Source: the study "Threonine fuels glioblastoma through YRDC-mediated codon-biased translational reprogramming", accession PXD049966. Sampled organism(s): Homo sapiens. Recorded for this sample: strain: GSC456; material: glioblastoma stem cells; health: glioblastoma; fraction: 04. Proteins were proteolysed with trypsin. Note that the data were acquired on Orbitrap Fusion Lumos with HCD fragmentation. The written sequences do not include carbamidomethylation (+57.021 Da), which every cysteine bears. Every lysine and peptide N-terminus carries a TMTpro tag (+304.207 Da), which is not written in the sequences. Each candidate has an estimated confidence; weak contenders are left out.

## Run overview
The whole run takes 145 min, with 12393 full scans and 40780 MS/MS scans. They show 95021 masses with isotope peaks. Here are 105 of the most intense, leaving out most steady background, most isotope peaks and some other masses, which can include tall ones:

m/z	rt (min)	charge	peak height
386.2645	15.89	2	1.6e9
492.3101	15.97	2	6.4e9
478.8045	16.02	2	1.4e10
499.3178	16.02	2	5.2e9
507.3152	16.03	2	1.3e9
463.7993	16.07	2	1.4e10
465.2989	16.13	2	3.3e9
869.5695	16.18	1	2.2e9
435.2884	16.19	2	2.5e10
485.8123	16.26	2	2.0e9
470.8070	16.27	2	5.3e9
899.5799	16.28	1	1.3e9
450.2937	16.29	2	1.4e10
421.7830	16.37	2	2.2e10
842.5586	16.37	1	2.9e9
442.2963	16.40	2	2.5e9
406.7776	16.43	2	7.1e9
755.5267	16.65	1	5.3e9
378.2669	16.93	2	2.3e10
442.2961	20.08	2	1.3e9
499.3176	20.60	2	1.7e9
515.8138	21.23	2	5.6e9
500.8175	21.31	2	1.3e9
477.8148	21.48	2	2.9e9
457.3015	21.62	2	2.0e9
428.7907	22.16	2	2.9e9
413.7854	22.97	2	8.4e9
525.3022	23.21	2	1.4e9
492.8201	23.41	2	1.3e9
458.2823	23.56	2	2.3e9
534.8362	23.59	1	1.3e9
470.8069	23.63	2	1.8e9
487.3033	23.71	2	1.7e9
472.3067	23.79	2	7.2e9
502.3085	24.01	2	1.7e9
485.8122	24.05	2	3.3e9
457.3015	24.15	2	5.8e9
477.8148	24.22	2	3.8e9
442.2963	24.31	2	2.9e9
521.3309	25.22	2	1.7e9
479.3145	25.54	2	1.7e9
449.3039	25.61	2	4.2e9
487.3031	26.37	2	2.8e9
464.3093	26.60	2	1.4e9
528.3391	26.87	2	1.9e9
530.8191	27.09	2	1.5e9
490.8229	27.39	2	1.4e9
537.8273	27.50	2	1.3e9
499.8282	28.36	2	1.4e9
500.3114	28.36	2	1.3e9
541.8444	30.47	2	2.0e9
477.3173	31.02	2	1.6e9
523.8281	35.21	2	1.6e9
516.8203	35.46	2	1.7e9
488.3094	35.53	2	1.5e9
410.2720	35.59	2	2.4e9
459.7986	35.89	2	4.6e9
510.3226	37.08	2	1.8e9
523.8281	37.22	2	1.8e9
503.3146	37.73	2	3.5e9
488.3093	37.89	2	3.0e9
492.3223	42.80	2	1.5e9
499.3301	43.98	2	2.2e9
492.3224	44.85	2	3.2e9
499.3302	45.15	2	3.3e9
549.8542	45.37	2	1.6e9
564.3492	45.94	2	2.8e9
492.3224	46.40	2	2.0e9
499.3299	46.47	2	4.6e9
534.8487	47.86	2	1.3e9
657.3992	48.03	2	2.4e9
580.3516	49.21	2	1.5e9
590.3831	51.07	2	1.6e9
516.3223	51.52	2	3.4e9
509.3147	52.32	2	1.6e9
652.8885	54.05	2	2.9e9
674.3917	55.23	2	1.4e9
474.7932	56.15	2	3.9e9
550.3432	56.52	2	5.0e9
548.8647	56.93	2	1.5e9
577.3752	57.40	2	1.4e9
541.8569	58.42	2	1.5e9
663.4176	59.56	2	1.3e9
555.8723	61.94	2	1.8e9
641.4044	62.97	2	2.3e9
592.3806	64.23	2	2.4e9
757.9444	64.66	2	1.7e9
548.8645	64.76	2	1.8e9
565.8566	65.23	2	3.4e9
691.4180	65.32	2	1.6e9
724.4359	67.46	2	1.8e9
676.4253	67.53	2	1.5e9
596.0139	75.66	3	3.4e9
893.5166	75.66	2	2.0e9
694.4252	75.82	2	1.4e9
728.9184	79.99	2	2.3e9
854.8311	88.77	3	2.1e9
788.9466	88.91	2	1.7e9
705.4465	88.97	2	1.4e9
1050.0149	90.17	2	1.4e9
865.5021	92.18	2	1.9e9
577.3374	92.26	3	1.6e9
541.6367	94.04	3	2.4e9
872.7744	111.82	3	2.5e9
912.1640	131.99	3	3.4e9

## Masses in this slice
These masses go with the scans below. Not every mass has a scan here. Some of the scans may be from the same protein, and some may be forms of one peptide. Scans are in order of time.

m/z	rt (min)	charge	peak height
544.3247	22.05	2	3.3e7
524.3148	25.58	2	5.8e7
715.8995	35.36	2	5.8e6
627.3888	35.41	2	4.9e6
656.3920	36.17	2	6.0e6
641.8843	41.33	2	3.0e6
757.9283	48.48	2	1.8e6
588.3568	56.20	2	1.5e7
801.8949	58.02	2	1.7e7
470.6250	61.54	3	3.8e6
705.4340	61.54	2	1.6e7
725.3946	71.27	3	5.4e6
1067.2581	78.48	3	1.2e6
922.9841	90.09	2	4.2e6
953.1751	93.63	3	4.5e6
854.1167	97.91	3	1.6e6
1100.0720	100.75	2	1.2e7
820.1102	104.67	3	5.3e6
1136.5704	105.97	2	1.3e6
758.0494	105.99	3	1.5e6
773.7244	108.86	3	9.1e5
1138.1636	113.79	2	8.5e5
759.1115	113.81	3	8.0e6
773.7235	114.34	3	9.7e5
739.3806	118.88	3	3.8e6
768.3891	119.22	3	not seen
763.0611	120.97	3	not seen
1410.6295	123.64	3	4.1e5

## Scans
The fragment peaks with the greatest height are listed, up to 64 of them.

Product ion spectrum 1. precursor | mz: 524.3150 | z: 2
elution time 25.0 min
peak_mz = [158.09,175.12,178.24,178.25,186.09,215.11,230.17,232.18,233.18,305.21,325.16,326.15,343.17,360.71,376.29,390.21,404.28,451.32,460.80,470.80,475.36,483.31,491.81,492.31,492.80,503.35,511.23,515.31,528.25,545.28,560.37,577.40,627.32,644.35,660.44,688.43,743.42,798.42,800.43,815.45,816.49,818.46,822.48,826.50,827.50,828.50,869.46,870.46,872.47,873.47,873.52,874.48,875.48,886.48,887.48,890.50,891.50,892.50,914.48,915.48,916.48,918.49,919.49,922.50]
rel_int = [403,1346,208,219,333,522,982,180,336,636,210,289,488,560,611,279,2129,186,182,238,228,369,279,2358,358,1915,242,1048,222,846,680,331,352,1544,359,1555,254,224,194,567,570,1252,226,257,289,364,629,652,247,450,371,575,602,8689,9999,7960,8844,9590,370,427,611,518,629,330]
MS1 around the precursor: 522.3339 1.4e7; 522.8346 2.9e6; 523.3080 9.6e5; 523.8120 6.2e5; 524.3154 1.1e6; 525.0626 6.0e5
Ranked matches: {"VVGQQGR": "very strong, 99%"}
Source protein: Tripeptidyl-peptidase 1 (TPP1, O14773)
What each peak is:
- 404.28: b1
- 503.35: b2
- 688.43: b4
- 644.35: y6
- 175.12: y1
- 515.31: parent-18^2
- 545.28: y5
- 560.37: b3
- 305.21: whole tag
- 376.29: a1
- 816.49: b5
- 215.11: y2-17
- 343.17: y3-17
- 158.09: y1-17
- 873.52: b6
- 660.44: a4
- 627.32: y6-17
- 475.36: a2
- 528.25: y5-17

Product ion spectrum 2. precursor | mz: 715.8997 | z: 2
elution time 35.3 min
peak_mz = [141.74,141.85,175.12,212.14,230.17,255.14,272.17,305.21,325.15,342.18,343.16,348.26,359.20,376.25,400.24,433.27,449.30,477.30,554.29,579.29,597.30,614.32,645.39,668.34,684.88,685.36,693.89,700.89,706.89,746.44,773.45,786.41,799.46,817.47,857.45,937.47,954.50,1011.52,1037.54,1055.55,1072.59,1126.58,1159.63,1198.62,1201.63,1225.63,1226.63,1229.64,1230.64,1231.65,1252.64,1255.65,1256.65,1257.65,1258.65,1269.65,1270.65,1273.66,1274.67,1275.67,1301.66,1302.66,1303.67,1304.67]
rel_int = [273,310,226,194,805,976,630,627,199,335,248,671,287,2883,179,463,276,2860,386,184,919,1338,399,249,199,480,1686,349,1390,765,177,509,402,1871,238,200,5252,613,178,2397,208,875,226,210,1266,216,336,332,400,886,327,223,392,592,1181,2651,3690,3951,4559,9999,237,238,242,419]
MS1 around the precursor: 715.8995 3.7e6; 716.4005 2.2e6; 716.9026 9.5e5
Ranked matches: {"ATPATAPGTSPR": "very strong, 99%"}
Source protein: Arf-GAP with GTPase, ANK repeat and PH domain-containing protein 3 (AGAP3, Q96P47)
What each peak is:
- 954.50: y10
- 376.25: b1
- 477.30: b2
- 1055.55: y11
- 817.47: b6
- 706.89: parent-18^2
- 614.32: y6
- 255.14: y2-17
- 597.30: y6-17
- 746.44: b5
- 348.26: a1
- 272.17: y2
- 305.21: whole tag
- 786.41: y8
- 685.36: y7
- 799.46: b6-18
- 645.39: b4
- 342.18: y3-17
- 359.20: y3
- 449.30: a2
- 668.34: y7-17
- 343.16: internal PGTS
- 857.45: y9
- 1159.63: b10
- 175.12: y1
- 1072.59: b9
- 937.47: y10-17
- 1037.54: y11-18

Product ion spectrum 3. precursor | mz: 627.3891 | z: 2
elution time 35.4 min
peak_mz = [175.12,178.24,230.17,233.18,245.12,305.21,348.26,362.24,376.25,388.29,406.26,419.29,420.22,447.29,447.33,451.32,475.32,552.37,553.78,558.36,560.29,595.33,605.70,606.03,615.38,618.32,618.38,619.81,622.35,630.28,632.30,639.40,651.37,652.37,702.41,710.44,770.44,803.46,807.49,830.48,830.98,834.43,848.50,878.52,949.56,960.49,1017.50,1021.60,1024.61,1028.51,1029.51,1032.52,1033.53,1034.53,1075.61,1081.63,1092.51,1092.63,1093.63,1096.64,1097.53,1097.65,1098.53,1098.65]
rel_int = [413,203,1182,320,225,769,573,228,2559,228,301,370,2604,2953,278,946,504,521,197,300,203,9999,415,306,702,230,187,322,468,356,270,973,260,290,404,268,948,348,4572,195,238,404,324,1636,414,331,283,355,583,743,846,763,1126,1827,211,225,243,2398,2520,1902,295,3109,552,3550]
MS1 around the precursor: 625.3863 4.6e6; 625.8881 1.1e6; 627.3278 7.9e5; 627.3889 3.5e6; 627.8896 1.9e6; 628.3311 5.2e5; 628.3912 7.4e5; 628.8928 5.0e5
Ranked matches: {"AAPASTK": "very strong, 99%"}
Source protein: Nuclear mitotic apparatus protein 1 (NUMA1, Q14980)
What each peak is:
- 807.49: y5
- 447.29: b2
- 376.25: b1
- 878.52: y6
- 639.40: y3
- 451.32: y1
- 305.21: whole tag
- 615.38: b4
- 348.26: a1
- 552.37: y2
- 702.41: b5
- 419.29: a2
- 803.46: b6
- 710.44: y4
- 618.38: parent-18^2

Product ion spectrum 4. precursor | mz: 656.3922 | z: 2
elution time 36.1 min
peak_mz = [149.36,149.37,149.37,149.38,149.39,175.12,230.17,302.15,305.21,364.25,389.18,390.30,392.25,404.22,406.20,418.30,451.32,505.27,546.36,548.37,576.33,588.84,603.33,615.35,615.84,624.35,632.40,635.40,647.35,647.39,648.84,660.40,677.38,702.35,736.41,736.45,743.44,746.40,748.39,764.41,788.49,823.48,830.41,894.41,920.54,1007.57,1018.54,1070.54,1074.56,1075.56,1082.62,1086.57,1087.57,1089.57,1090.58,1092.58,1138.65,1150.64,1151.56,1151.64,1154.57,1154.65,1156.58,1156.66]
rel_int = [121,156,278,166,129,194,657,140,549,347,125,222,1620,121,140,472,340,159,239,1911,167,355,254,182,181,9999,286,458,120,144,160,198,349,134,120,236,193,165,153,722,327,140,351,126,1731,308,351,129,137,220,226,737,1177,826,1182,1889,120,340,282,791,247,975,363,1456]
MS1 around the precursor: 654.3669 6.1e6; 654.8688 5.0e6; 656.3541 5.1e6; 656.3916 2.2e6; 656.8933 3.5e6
Ranked matches: {"SPSTSPK": "very strong, 99%"}
Source protein: Transmembrane protein 209 (TMEM209, Q96SK2)
What each peak is:
- 548.37: y2
- 920.54: y6
- 392.25: b1
- 764.41: b5
- 305.21: whole tag
- 635.40: y3
- 677.38: b4
- 364.25: a1
- 451.32: y1
- 736.45: y4
- 576.33: b3
- 746.40: b5-18
- 647.39: parent-18^2
- 823.48: y5
- 736.41: a5
Likely also present: IQNM[+15.9949]VSSGR, 2+, precursor 656.35. Ions: y1 175.12, y4 406.20, y5 505.27, b2 546.36, b3 660.40, y8 894.41

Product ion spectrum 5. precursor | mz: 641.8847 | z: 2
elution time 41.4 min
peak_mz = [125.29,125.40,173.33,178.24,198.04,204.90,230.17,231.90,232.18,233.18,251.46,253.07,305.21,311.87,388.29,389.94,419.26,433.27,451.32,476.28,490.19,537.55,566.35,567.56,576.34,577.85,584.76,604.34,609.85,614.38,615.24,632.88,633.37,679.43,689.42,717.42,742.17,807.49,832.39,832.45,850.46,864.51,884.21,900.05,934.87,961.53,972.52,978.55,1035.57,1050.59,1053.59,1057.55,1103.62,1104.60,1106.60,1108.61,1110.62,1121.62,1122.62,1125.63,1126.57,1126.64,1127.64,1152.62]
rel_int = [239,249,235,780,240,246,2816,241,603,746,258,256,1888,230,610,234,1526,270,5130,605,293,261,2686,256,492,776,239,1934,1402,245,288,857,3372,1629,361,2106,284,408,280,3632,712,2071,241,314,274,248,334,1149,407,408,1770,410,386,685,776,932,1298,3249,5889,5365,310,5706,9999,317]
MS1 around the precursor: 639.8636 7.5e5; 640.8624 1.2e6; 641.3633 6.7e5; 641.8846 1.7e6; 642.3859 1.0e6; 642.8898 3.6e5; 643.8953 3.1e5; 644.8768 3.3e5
Ranked matches: {"NGGAIDK": "strong, 95%"}
Source protein: UBX domain-containing protein 7 (UBXN7, O94888)
What each peak is:
- 451.32: y1
- 832.45: b6
- 633.37: parent-17^2
- 566.35: y2
- 717.42: b5
- 864.51: y6
- 604.34: b4
- 305.21: whole tag
- 679.43: y3
- 419.26: b1
- 632.88: parent-18^2
- 476.28: b2
- 576.34: a4
- 807.49: y5
- 689.42: a5

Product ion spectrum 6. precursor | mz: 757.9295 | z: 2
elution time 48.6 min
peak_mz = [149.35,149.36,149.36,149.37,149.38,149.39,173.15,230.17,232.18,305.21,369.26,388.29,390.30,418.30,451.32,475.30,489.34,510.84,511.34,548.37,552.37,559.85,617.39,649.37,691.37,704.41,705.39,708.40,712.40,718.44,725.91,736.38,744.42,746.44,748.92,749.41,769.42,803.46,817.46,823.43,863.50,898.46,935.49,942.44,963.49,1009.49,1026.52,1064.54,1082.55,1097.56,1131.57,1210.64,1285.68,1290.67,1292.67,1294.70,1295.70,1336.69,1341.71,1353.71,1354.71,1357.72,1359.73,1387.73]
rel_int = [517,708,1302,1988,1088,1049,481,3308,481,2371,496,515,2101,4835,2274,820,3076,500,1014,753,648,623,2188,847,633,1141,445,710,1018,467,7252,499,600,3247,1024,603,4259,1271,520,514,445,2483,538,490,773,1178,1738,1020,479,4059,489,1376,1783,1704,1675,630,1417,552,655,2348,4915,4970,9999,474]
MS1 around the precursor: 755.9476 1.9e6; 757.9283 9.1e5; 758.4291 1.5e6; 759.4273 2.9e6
Ranked matches: {"LAQEGCTK": "very strong, 99%"}
Source protein: Cysteine and histidine-rich domain-containing protein 1 (CHORDC1, Q9UHD1)
What each peak is:
- 418.30: b1
- 769.42: y4
- 1097.56: y7
- 746.44: b4
- 489.34: b2
- 898.46: y5
- 305.21: whole tag
- 451.32: y1
- 617.39: b3
- 390.30: a1
- 1026.52: y6
- 803.46: b5
- 1009.49: y6-17
- 748.92: parent-18^2
- 1064.54: b7
- 712.40: y3
- 963.49: b6
- 552.37: y2
- 749.41: parent-17^2
- 935.49: a6
- 718.44: a4

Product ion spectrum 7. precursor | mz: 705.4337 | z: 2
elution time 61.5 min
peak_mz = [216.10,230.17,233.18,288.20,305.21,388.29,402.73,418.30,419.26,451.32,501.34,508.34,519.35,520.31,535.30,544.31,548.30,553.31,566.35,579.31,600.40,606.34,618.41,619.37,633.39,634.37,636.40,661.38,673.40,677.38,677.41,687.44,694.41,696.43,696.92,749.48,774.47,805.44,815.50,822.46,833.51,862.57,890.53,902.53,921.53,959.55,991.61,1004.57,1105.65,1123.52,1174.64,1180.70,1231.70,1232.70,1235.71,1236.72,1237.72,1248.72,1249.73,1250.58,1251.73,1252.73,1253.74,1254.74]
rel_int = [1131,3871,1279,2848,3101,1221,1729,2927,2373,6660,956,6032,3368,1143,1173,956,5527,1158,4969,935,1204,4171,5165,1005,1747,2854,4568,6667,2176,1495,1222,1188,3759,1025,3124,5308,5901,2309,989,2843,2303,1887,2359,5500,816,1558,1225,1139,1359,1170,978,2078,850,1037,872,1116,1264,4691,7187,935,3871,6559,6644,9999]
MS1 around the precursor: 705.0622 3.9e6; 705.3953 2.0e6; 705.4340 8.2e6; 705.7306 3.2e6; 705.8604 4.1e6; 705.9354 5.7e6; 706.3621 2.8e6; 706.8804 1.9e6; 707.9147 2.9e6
Ranked matches: {"NEILQGK": "very strong, 99%"}
Source protein: Nuclear mitotic apparatus protein 1 (NUMA1, Q14980)
What each peak is:
- 661.38: b3
- 451.32: y1
- 508.34: y2
- 774.47: b4
- 548.30: b2
- 902.53: b5
- 749.48: y4
- 636.40: y3
- 696.92: parent-17^2
- 305.21: whole tag
- 419.26: b1
- 862.57: y5
- 633.39: a3
- 959.55: b6
- 991.61: y6
- 520.31: a2
- 696.43: parent-18^2
- 619.37: y3-17

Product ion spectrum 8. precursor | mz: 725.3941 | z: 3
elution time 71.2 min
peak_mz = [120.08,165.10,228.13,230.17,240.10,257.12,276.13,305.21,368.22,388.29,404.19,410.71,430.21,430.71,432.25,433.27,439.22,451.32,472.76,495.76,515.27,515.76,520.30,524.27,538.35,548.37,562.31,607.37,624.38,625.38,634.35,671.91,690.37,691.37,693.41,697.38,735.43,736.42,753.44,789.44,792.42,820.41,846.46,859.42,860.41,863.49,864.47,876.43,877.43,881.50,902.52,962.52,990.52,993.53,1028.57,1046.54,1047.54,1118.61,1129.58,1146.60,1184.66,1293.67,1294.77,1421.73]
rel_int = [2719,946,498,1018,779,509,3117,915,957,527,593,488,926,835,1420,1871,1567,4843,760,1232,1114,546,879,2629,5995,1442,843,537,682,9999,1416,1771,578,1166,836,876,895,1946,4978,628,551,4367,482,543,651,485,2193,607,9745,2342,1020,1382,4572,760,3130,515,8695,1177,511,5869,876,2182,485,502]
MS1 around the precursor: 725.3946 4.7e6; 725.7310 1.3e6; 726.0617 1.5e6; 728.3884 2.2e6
Ranked matches: {"QSNGEGIGVFQQSSK": "very strong, 99%"}
Source protein: Solute carrier family 15 member 4 (SLC15A4, Q8N697)
What each peak is:
- 625.38: y3
- 877.43: b6
- 1047.54: b8
- 538.35: y2
- 1146.60: b9
- 753.44: y4
- 451.32: y1
- 990.52: b7
- 820.41: b5
- 1028.57: y6
- 276.13: internal FQ
- 120.08: imm(F)
- 881.50: y5
- 864.47: y5-17
- 1293.67: b10
- 736.42: y4-17
- 433.27: b1
- 432.25: y5-18^2
- 634.35: b3
- 962.52: a7
- 1118.61: a9
- 691.37: b4
- 368.22: y4-18^2
- 305.21: whole tag
- 735.43: y4-18
- 520.30: b2
- 1184.66: y8
- 860.41: b6-17
- 404.19: internal FQQ
- 792.42: a5
- 859.42: b6-18
- 607.37: y3-18
- 1129.58: b9-17
- 257.12: internal QQ
- 1421.73: b11
- 228.13: internal GIG
- 863.49: y5-18

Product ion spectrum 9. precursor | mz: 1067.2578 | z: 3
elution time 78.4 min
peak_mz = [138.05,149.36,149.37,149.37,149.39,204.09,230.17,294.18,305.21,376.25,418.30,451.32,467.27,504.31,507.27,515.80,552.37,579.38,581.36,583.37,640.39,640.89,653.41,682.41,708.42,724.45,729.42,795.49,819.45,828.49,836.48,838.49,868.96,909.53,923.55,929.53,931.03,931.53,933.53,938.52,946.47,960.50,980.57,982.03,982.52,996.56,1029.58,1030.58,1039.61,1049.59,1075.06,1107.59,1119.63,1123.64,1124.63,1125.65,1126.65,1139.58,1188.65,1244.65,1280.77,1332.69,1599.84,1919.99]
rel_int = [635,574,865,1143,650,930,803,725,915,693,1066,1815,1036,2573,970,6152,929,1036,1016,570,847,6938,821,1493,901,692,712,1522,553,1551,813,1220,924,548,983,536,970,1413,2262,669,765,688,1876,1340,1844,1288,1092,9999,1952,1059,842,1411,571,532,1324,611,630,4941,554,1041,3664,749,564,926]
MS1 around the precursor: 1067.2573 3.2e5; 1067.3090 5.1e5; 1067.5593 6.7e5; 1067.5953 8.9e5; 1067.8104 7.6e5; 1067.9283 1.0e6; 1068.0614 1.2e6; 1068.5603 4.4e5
Ranked matches: {"SDILKDPPSEANSIQSANATTK": "very strong, 99%"}
Source protein: RING1 and YY1-binding protein (RYBP, Q8N488)
What each peak is:
- 640.89: b6^2
- 1280.77: b6
- 451.32: y1
- 1107.59: y8-17
- 982.03: b13^2
- 1124.63: y8
- 996.56: y7
- 838.49: y5
- 1029.58: b14-18^2
- 507.27: b2
- 552.37: y2
- 1919.99: y16
- 305.21: whole tag
- 653.41: y3
- 729.42: b8-17^2
- 724.45: y4
- 960.50: y16^2
- 938.52: b12^2
- 583.37: b5^2
- 909.53: y6

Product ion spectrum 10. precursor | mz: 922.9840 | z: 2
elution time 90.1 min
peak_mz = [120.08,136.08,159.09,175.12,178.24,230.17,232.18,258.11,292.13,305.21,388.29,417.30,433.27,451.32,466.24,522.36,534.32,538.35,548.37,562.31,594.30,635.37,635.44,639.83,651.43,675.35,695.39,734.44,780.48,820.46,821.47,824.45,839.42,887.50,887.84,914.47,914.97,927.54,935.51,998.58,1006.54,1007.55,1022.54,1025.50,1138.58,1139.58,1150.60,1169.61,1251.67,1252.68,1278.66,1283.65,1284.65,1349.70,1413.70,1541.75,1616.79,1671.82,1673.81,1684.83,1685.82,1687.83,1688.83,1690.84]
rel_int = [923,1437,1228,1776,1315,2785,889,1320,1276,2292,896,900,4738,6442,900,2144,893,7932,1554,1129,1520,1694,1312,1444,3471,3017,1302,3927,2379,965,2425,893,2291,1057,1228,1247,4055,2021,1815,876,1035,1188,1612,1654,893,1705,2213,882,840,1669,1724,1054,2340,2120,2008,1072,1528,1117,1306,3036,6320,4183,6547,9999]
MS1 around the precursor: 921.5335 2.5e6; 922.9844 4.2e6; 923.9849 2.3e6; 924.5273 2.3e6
Ranked matches: {"QENYWLIQYQR": "very strong, 99%"}
Source protein: E3 ubiquitin-protein ligase LRSAM1 (LRSAM1, Q6UWE0)
What each peak is:
- 433.27: b1
- 305.21: whole tag
- 839.42: b4
- 175.12: y1
- 1025.50: b5
- 594.30: y4
- 136.08: imm(Y)
- 914.47: parent-17^2
- 159.09: imm(W)
- 1007.55: y7+i
- 562.31: b2
- 1283.65: y9
- 1006.54: y7
- 820.46: y6
- 466.24: y3
- 534.32: a2
- 1138.58: b6
- 1169.61: y8
- 1251.67: b7
Likely also present: QTTVSNSQQAYQEAFEISK, 3+, precursor 923.15. Ions: y1 451.32, y2 538.35, b3 635.37, y3 651.43, b4 734.44, y4 780.48, b5 821.47, y5 927.54, b6 935.51, y6 998.58, b7 1022.54, b8 1150.60, b9 1278.66, b10 1349.70

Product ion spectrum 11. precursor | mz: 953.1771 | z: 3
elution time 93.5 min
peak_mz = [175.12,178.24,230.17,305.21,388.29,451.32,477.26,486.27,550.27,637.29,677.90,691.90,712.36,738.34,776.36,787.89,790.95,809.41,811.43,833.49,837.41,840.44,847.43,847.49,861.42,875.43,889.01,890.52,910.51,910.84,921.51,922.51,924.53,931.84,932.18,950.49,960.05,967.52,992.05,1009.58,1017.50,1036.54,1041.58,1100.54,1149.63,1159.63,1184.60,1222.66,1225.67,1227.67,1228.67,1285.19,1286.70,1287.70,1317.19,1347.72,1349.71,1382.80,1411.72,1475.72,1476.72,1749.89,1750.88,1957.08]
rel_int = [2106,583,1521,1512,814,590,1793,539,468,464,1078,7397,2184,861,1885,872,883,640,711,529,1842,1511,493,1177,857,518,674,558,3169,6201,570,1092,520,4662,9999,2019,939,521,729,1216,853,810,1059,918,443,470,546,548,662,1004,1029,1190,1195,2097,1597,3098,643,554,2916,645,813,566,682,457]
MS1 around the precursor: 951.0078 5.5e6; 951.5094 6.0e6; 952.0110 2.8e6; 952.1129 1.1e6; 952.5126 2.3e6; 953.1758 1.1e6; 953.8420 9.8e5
Ranked matches: {"GDCTVLKPTLM[+15.9949]AAVPEIM[+15.9949]DR": "very strong, 99%"}
Source protein: Long-chain-fatty-acid--CoA ligase 4 (ACSL4, O60488)
What each peak is:
- 932.18: parent-64^3+i
- 691.90: b7^2
- 931.84: parent-64^3
- 1411.72: y13-64
- 712.36: y6-64
- 175.12: y1
- 950.49: b6
- 776.36: y6
- 837.41: b5
- 477.26: b2
- 305.21: whole tag
- 847.49: b10^2
- 1041.58: b14^2
- 1100.54: y10-64
- 790.95: b9^2
- 738.34: b4
- 1017.50: y9
- 1476.72: y13+i
- 992.05: b13^2
- 811.43: y7-64
- 1475.72: y13
- 809.41: a5
- 1382.80: b7
- 486.27: y4-64
- 875.43: y7
- 550.27: y4
- 637.29: b3

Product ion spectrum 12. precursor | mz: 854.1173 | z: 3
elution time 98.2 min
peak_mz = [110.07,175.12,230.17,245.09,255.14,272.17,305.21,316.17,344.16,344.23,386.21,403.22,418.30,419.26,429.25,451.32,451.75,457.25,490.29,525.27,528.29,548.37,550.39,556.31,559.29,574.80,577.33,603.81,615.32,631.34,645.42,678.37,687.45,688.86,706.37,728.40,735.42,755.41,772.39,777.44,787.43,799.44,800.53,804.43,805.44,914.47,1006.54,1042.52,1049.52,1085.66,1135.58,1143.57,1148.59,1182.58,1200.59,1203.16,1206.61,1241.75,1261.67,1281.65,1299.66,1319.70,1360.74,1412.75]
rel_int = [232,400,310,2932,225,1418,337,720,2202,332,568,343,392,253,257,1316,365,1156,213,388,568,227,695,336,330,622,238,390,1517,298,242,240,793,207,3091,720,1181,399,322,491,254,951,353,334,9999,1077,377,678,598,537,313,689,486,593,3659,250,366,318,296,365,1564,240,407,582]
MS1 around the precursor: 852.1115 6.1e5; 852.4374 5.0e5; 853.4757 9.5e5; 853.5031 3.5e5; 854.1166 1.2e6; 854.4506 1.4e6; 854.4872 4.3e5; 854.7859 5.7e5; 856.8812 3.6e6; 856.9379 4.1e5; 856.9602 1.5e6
Ranked matches: {"NASEVPM[+15.9949]VLVGTQDAISAANPR": "very strong, 99%"}
Source protein: Arf-GAP with GTPase, ANK repeat and PH domain-containing protein 3 (AGAP3, Q96P47)
What each peak is:
- 805.44: b5
- 1200.59: y12
- 706.37: b4
- 245.09: internal PM[+15.9949]
- 344.16: internal VPM[+15.9949]
- 1299.66: y13
- 615.32: y6
- 272.17: y2
- 457.25: y4
- 914.47: y9
- 799.44: y8
- 728.40: y7
- 1143.57: y11
- 1042.52: y10
- 1049.52: b7
- 1182.58: y12-18
- 1412.75: y14
- 386.21: y3
- 528.29: y5
- 777.44: a5
- 1148.59: b8
- 1360.74: b10
- 175.12: y1
- 1281.65: y13-18
- 305.21: whole tag
- 556.31: internal PM[+15.9949]VLV
- 1261.67: b9
- 787.43: b5-18
- 419.26: b1
- 678.37: a4
- 577.33: b3
- 255.14: y2-17
- 490.29: b2

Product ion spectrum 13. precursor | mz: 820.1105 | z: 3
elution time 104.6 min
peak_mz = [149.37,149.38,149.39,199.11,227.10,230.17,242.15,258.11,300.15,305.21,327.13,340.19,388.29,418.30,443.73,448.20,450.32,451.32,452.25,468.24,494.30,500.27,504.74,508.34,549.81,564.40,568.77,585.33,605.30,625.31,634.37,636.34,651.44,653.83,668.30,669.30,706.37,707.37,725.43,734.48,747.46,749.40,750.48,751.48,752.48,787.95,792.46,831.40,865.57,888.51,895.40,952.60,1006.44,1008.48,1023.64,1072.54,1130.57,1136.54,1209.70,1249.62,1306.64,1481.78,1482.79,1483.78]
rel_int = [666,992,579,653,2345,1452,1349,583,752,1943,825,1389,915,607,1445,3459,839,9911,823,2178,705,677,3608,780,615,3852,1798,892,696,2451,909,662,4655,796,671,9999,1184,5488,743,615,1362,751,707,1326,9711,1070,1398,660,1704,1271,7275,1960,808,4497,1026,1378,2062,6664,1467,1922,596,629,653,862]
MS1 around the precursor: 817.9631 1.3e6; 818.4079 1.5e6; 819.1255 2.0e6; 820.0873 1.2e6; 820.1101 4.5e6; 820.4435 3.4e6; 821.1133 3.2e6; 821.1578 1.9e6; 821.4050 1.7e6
Ranked matches: {"M[+15.9949]GCPELQIGEASITSLK": "very strong, 99%"}
Source protein: Transmembrane protein 209 (TMEM209, Q96SK2)
What each peak is:
- 669.30: b3
- 451.32: y1
- 752.48: y4
- 895.40: b5
- 1136.54: b7
- 651.44: y3
- 1008.48: b6
- 564.40: y2
- 227.10: internal PE
- 468.24: internal PELQ
- 952.60: y6
- 305.21: whole tag
- 1249.62: b8
- 865.57: y5
- 1209.70: y9
- 340.19: internal PEL
- 1072.54: b7-64
- 242.15: internal LQ
- 1023.64: y7
- 452.25: b1
- 300.15: internal IGE
- 605.30: b3-64
- 831.40: b5-64
- 199.11: internal PE-28
- 734.48: y4-18
- 1306.64: b9
- 258.11: internal GEA

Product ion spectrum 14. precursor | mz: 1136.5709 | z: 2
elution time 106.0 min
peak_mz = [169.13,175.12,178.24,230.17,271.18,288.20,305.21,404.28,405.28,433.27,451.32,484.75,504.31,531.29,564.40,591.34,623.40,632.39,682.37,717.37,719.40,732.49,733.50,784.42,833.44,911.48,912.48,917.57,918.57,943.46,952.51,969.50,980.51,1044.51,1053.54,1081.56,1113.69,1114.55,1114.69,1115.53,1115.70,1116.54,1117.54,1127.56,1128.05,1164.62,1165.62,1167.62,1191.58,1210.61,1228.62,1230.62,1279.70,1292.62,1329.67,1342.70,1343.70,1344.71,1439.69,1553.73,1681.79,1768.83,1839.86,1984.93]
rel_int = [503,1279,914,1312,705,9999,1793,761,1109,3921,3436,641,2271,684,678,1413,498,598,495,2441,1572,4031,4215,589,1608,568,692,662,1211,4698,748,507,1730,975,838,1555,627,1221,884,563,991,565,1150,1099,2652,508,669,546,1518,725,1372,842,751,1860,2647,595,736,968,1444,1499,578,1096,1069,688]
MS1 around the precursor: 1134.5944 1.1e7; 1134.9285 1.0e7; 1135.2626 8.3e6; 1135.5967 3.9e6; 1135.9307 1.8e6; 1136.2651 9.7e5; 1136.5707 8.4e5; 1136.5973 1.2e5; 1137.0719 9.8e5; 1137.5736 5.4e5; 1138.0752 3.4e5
Ranked matches: {"QASQNFTFTPEWGADLR": "very strong, 99%"}
Source protein: Asparaginyl-tRNA synthetase (NARS2, Q96I59)
What each peak is:
- 288.20: y2
- 943.46: y8
- 433.27: b1
- 1128.05: parent-17^2
- 1329.67: b9
- 717.37: y6
- 504.31: b2
- 1292.62: y11
- 305.21: whole tag
- 980.51: b6
- 833.44: b5
- 719.40: b4
- 1081.56: b7
- 1191.58: y10
- 1553.73: y13
- 1439.69: y12
- 591.34: b3
- 1228.62: b8
- 175.12: y1
- 405.28: a1
- 1127.56: parent-18^2
- 1768.83: y15
- 1839.86: y16
- 1044.51: y9
- 952.51: a6
- 1210.61: b8-18
- 271.18: y2-17
- 1984.93: b15
- 531.29: y5
- 1681.79: y14

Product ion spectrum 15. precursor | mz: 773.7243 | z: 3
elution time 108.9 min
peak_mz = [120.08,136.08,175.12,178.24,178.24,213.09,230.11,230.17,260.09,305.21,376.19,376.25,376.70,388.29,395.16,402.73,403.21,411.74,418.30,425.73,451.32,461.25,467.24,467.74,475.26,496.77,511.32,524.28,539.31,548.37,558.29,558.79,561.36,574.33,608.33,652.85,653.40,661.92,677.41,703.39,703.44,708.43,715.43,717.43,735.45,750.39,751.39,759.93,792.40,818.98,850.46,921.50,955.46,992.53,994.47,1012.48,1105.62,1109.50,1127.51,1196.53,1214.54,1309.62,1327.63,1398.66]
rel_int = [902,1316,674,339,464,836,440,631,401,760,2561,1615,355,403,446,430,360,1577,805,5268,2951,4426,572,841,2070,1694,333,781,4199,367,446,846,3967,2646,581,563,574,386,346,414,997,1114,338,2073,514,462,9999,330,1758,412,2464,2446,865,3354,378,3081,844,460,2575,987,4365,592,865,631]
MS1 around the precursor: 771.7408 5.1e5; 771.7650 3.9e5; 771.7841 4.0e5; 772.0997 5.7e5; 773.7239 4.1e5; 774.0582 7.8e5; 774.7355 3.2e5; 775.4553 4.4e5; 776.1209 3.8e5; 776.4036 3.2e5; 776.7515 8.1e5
Ranked matches: {"AYPDVAALSDGYW[+31.9898]VVSNR": "strong, 90%"}
Source protein: Tripeptidyl-peptidase 1 (TPP1, O14773)
What each peak is:
- 751.39: b4
- 1214.54: y10
- 539.31: b2
- 992.53: b7
- 1012.48: y8
- 574.33: y5
- 1127.51: y9
- 376.19: y3
- 850.46: b5
- 921.50: b6
- 475.26: y4
- 792.40: y6
- 376.25: b1
- 136.08: imm(Y)
- 1196.53: y10-18
- 1327.63: y11
- 955.46: y7
- 1105.62: b8
- 213.09: internal PD
- 305.21: whole tag
- 175.12: y1
- 1398.66: y12
- 1309.62: y11-18
- 1109.50: y9-18
- 260.09: internal SDG
- 994.47: y8-18
- 511.32: a2

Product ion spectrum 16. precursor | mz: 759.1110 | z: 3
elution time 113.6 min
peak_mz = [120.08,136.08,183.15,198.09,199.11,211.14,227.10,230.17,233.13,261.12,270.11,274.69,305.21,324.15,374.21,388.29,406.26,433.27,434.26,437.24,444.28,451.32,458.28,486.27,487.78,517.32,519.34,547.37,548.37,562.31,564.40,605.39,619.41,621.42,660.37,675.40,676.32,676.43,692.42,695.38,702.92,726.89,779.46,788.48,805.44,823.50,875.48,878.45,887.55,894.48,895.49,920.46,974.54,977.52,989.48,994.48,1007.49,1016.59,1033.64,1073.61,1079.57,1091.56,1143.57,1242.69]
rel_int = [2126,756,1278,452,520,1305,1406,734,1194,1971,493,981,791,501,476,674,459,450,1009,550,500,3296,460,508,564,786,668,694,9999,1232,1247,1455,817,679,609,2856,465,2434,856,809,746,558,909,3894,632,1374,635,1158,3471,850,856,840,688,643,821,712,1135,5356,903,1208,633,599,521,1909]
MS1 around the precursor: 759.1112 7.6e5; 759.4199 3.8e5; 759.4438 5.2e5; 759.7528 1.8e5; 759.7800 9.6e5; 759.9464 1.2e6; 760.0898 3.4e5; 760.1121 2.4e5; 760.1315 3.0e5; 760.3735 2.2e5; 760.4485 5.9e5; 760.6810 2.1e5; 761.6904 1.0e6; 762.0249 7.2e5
Ranked matches: {"QEILVEPEPLFGAPK": "very strong, 99%"}
Source protein: UBX domain-containing protein 7 (UBXN7, O94888)
What each peak is:
- 548.37: y2
- 1016.59: b6
- 788.48: b4
- 887.55: b5
- 451.32: y1
- 675.40: b3
- 676.43: y4
- 120.08: imm(F)
- 1242.69: b8
- 227.10: internal EP
- 823.50: y5
- 211.14: internal PL
- 183.15: internal PL-28
- 562.31: b2
- 274.69: y2^2
- 1033.64: y7
- 619.41: y3
- 305.21: whole tag
- 517.32: y7^2
- 437.24: internal PEPL
- 199.11: internal EP-28
- 486.27: internal PLFGA
- 324.15: internal PEP
- 433.27: b1

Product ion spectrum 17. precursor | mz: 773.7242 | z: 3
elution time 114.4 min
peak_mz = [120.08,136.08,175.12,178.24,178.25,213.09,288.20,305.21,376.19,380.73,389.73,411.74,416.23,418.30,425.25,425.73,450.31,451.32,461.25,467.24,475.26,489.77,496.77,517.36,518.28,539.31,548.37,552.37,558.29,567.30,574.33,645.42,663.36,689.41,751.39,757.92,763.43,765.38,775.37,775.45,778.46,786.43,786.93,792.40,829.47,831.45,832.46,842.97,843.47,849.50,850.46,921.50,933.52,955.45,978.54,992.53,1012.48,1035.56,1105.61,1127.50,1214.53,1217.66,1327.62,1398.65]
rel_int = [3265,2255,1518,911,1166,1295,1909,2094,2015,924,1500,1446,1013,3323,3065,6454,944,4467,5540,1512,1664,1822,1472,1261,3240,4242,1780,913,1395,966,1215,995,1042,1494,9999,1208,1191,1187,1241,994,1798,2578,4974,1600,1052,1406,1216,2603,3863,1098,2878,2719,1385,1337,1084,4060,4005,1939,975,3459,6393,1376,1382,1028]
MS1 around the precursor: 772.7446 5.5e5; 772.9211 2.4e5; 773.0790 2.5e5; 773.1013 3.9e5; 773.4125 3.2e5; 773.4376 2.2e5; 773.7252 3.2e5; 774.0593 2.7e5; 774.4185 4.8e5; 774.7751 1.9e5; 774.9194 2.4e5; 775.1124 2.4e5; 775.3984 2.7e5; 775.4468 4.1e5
Same precursor as scan 15, but 5 min later. Recurring here: scan 15's y5, y6, y7, y8, y9, y10, y11 and y12.
Ranked matches: {"AYPDVAALSDGYW[+31.9898]VVSNR": "strong, 90%"}
Source protein: Tripeptidyl-peptidase 1 (TPP1, O14773)
What each peak is:
- 751.39: b4
- 1214.53: y10
- 539.31: b2
- 992.53: b7
- 1012.48: y8
- 1127.50: y9
- 850.46: b5
- 921.50: b6
- 136.08: imm(Y)
- 305.21: whole tag
- 376.19: y3
- 475.26: y4
- 792.40: y6
- 175.12: y1
- 1327.62: y11
- 955.45: y7
- 775.37: y6-17
- 574.33: y5
- 1398.65: y12
- 1105.61: b8

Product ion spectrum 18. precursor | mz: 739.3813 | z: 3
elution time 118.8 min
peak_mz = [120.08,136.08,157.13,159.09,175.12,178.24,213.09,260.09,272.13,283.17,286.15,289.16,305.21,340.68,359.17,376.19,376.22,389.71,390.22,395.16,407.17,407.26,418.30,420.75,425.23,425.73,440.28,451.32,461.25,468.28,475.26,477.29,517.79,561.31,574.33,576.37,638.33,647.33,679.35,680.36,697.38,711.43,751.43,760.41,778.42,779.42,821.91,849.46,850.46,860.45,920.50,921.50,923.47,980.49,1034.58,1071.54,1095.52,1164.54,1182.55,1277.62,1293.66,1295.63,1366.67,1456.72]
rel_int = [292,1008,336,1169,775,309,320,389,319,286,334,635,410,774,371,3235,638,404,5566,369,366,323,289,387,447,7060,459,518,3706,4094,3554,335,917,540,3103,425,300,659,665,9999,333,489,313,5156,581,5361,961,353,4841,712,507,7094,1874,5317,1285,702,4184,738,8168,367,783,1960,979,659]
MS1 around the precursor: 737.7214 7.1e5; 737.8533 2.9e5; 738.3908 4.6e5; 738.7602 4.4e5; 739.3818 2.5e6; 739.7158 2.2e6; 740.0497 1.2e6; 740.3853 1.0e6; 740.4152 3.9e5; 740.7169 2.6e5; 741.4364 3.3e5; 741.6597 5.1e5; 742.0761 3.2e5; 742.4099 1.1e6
Compared with scan 17, the neutral mass is about 103.03 Da lighter. Recurring here: scan 17's y1, y3, y4 and y5. Moved by the same mass: scan 17's y12 to 1295.63 (y11 here).
Ranked matches: {"YPDVAALSDGYWVVSNR": "very strong, 99%"}
Source protein: Tripeptidyl-peptidase 1 (TPP1, O14773)
What each peak is:
- 680.36: b3
- 1182.55: y10
- 921.50: b6
- 779.42: b4
- 980.49: y8
- 760.41: y6
- 850.46: b5
- 1095.52: y9
- 468.28: b1
- 475.26: y4
- 376.19: y3
- 574.33: y5
- 1295.63: y11
- 923.47: y7
- 1034.58: b7
- 159.09: imm(W)
- 136.08: imm(Y)
- 1366.67: y12
- 1293.66: b10
- 175.12: y1
- 1164.54: y10-18
- 1456.72: b11
- 289.16: y2
- 440.28: a1
- 305.21: whole tag
- 260.09: internal SDG
- 359.17: y3-17
- 1277.62: y11-18
- 407.17: internal GYW
- 286.15: internal WV
- 213.09: internal PD
- 272.13: y2-17
- 751.43: a4

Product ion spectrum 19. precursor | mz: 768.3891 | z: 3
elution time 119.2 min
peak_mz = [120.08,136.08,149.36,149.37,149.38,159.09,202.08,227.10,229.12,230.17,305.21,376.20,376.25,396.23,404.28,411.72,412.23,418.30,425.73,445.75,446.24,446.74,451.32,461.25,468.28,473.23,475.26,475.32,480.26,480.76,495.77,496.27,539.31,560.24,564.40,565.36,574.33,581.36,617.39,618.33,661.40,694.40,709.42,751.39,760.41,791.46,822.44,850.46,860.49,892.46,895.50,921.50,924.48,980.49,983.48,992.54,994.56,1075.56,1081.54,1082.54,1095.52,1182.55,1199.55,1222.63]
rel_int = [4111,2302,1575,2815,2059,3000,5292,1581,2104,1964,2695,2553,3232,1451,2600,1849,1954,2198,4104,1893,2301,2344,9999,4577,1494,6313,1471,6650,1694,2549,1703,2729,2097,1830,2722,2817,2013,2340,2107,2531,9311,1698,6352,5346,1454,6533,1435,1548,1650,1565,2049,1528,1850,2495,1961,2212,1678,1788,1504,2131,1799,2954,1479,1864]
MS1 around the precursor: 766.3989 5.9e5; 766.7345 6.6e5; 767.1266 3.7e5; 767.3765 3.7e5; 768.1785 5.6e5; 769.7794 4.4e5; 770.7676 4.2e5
Ranked matches: unknown

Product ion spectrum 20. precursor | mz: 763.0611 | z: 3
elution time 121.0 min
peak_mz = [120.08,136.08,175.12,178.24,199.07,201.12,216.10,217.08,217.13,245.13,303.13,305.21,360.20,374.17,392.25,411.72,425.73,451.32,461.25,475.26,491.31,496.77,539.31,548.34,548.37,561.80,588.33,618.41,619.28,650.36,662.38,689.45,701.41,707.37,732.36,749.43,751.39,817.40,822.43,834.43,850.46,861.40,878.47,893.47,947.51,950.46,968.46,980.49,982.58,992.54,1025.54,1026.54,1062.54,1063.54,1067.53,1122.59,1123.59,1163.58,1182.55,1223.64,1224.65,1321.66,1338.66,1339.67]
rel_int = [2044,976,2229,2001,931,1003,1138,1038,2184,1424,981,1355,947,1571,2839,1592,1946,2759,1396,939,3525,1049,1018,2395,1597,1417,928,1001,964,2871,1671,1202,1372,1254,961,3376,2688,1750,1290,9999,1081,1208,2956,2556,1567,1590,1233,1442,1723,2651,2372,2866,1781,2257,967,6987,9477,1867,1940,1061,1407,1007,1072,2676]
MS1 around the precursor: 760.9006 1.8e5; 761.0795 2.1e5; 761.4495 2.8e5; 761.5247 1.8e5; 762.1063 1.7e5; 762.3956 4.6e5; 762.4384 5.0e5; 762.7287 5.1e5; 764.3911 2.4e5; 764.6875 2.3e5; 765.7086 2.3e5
Relative to scan 17, this peptide measures about 31.99 Da lighter. The peaks in common include that scan's b2, b4, b5, b7, y1 and y4. Shifted by that mass: scan 17's y8 to 980.49, y10 to 1182.55.
Ranked matches: {"AYPDVAALSDGYWVVSNR": "strong, 90%"}
Source protein: Tripeptidyl-peptidase 1 (TPP1, O14773)
What each peak is:
- 751.39: b4
- 992.54: b7
- 175.12: y1
- 1182.55: y10
- 817.40: y15-18^2
- 980.49: y8
- 305.21: whole tag
- 850.46: b5
- 539.31: b2
- 136.08: imm(Y)
- 475.26: y4

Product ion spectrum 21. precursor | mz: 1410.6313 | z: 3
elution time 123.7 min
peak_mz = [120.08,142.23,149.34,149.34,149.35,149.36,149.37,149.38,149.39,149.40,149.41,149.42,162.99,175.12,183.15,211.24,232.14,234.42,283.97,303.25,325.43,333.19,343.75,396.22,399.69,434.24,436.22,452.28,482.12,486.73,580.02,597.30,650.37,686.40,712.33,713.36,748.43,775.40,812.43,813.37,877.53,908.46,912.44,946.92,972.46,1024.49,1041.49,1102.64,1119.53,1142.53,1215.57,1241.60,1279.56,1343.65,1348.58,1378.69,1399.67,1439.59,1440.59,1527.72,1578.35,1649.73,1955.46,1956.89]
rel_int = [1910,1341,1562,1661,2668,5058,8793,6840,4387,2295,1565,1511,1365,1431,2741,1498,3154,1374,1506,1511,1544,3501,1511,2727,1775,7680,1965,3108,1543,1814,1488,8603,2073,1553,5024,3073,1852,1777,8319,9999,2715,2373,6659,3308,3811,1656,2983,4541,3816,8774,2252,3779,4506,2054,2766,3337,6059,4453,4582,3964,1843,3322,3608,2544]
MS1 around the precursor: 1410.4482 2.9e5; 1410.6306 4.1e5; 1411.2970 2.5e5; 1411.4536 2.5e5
Ranked matches: {"FM[+15.9949]NVCFCCPIGQGYGLTESCGAGTVTEVTDYTTGR via the M+1 peak": "very strong, 98%"}
Source protein: Long-chain-fatty-acid--CoA ligase 4 (ACSL4, O60488)
What each peak is:
- 813.37: y7
- 1142.53: y10
- 597.30: y5
- 812.43: b4
- 434.24: y4
- 912.44: y8
- 1399.67: y13
- 712.33: y6
- 1440.59: b8+i
- 1279.56: b7
- 1439.59: b8
- 1527.72: y15
- 1119.53: b6
- 972.46: b5
- 1241.60: y11
- 333.19: y3
- 1649.73: b10
- 232.14: y2
- 452.28: b1
- 713.36: b3
- 1041.49: y9
- 396.22: internal PIGQ
- 908.46: b5-64
- 1215.57: b7-64
- 120.08: imm(F)
- 748.43: b4-64
- 175.12: y1

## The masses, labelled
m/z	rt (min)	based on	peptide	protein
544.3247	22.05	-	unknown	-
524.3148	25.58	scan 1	VVGQQGR	TPP1
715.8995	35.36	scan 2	ATPATAPGTSPR	AGAP3
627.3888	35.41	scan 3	AAPASTK	NUMA1
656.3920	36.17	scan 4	SPSTSPK	TMEM209
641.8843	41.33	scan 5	NGGAIDK	UBXN7
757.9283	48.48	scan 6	LAQEGCTK	CHORDC1
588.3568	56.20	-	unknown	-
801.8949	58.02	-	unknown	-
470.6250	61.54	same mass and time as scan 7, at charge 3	NEILQGK	NUMA1
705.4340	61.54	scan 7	NEILQGK	NUMA1
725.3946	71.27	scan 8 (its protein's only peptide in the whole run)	QSNGEGIGVFQQSSK	SLC15A4 (rests on one peptide)
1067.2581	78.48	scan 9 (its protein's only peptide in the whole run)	SDILKDPPSEANSIQSANATTK	RYBP (rests on one peptide)
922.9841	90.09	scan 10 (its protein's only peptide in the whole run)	QENYWLIQYQR	LRSAM1 (rests on one peptide)
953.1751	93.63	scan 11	GDCTVLKPTLM[+15.9949]AAVPEIM[+15.9949]DR	ACSL4
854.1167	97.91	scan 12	NASEVPM[+15.9949]VLVGTQDAISAANPR	AGAP3
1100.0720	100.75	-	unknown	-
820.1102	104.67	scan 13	M[+15.9949]GCPELQIGEASITSLK	TMEM209
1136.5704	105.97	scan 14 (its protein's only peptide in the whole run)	QASQNFTFTPEWGADLR	NARS2 (rests on one peptide)
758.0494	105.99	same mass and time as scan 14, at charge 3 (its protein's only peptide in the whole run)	QASQNFTFTPEWGADLR	NARS2 (rests on one peptide)
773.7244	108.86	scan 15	AYPDVAALSDGYW[+31.9898]VVSNR	TPP1
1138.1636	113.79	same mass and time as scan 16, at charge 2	QEILVEPEPLFGAPK	UBXN7
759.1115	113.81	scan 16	QEILVEPEPLFGAPK	UBXN7
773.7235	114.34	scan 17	AYPDVAALSDGYW[+31.9898]VVSNR	TPP1
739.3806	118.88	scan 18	YPDVAALSDGYWVVSNR	TPP1
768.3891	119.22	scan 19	unknown	-
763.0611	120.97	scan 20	AYPDVAALSDGYWVVSNR	TPP1
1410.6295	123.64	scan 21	FM[+15.9949]NVCFCCPIGQGYGLTESCGAGTVTEVTDYTTGR via the M+1 peak	ACSL4

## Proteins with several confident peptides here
- Scans 1, 15, 17, 18 and 20: 3 peptides of Tripeptidyl-peptidase 1 (TPP1, O14773). These scans cover residues 260-266 and 448-465 of its 563 residues.
- Scans 2 and 12: 2 peptides of Arf-GAP with GTPase, ANK repeat and PH domain-containing protein 3 (AGAP3, Q96P47). These scans cover residues 187-208 and 434-445 of its 875 residues.
- Scans 3 and 7: 2 peptides of Nuclear mitotic apparatus protein 1 (NUMA1, Q14980). These scans cover residues 380-386 and 2034-2040 of its 2115 residues.
- Scans 4 and 13: 2 peptides of Transmembrane protein 209 (TMEM209, Q96SK2). These scans cover residues 147-153 and 365-381 of its 561 residues.
- Scans 5 and 16: 2 peptides of UBX domain-containing protein 7 (UBXN7, O94888). These scans cover residues 85-99 and 127-133 of its 489 residues.
- Scans 11 and 21: 2 peptides of Long-chain-fatty-acid--CoA ligase 4 (ACSL4, O60488). These scans cover residues 361-380 and 453-487 of its 711 residues.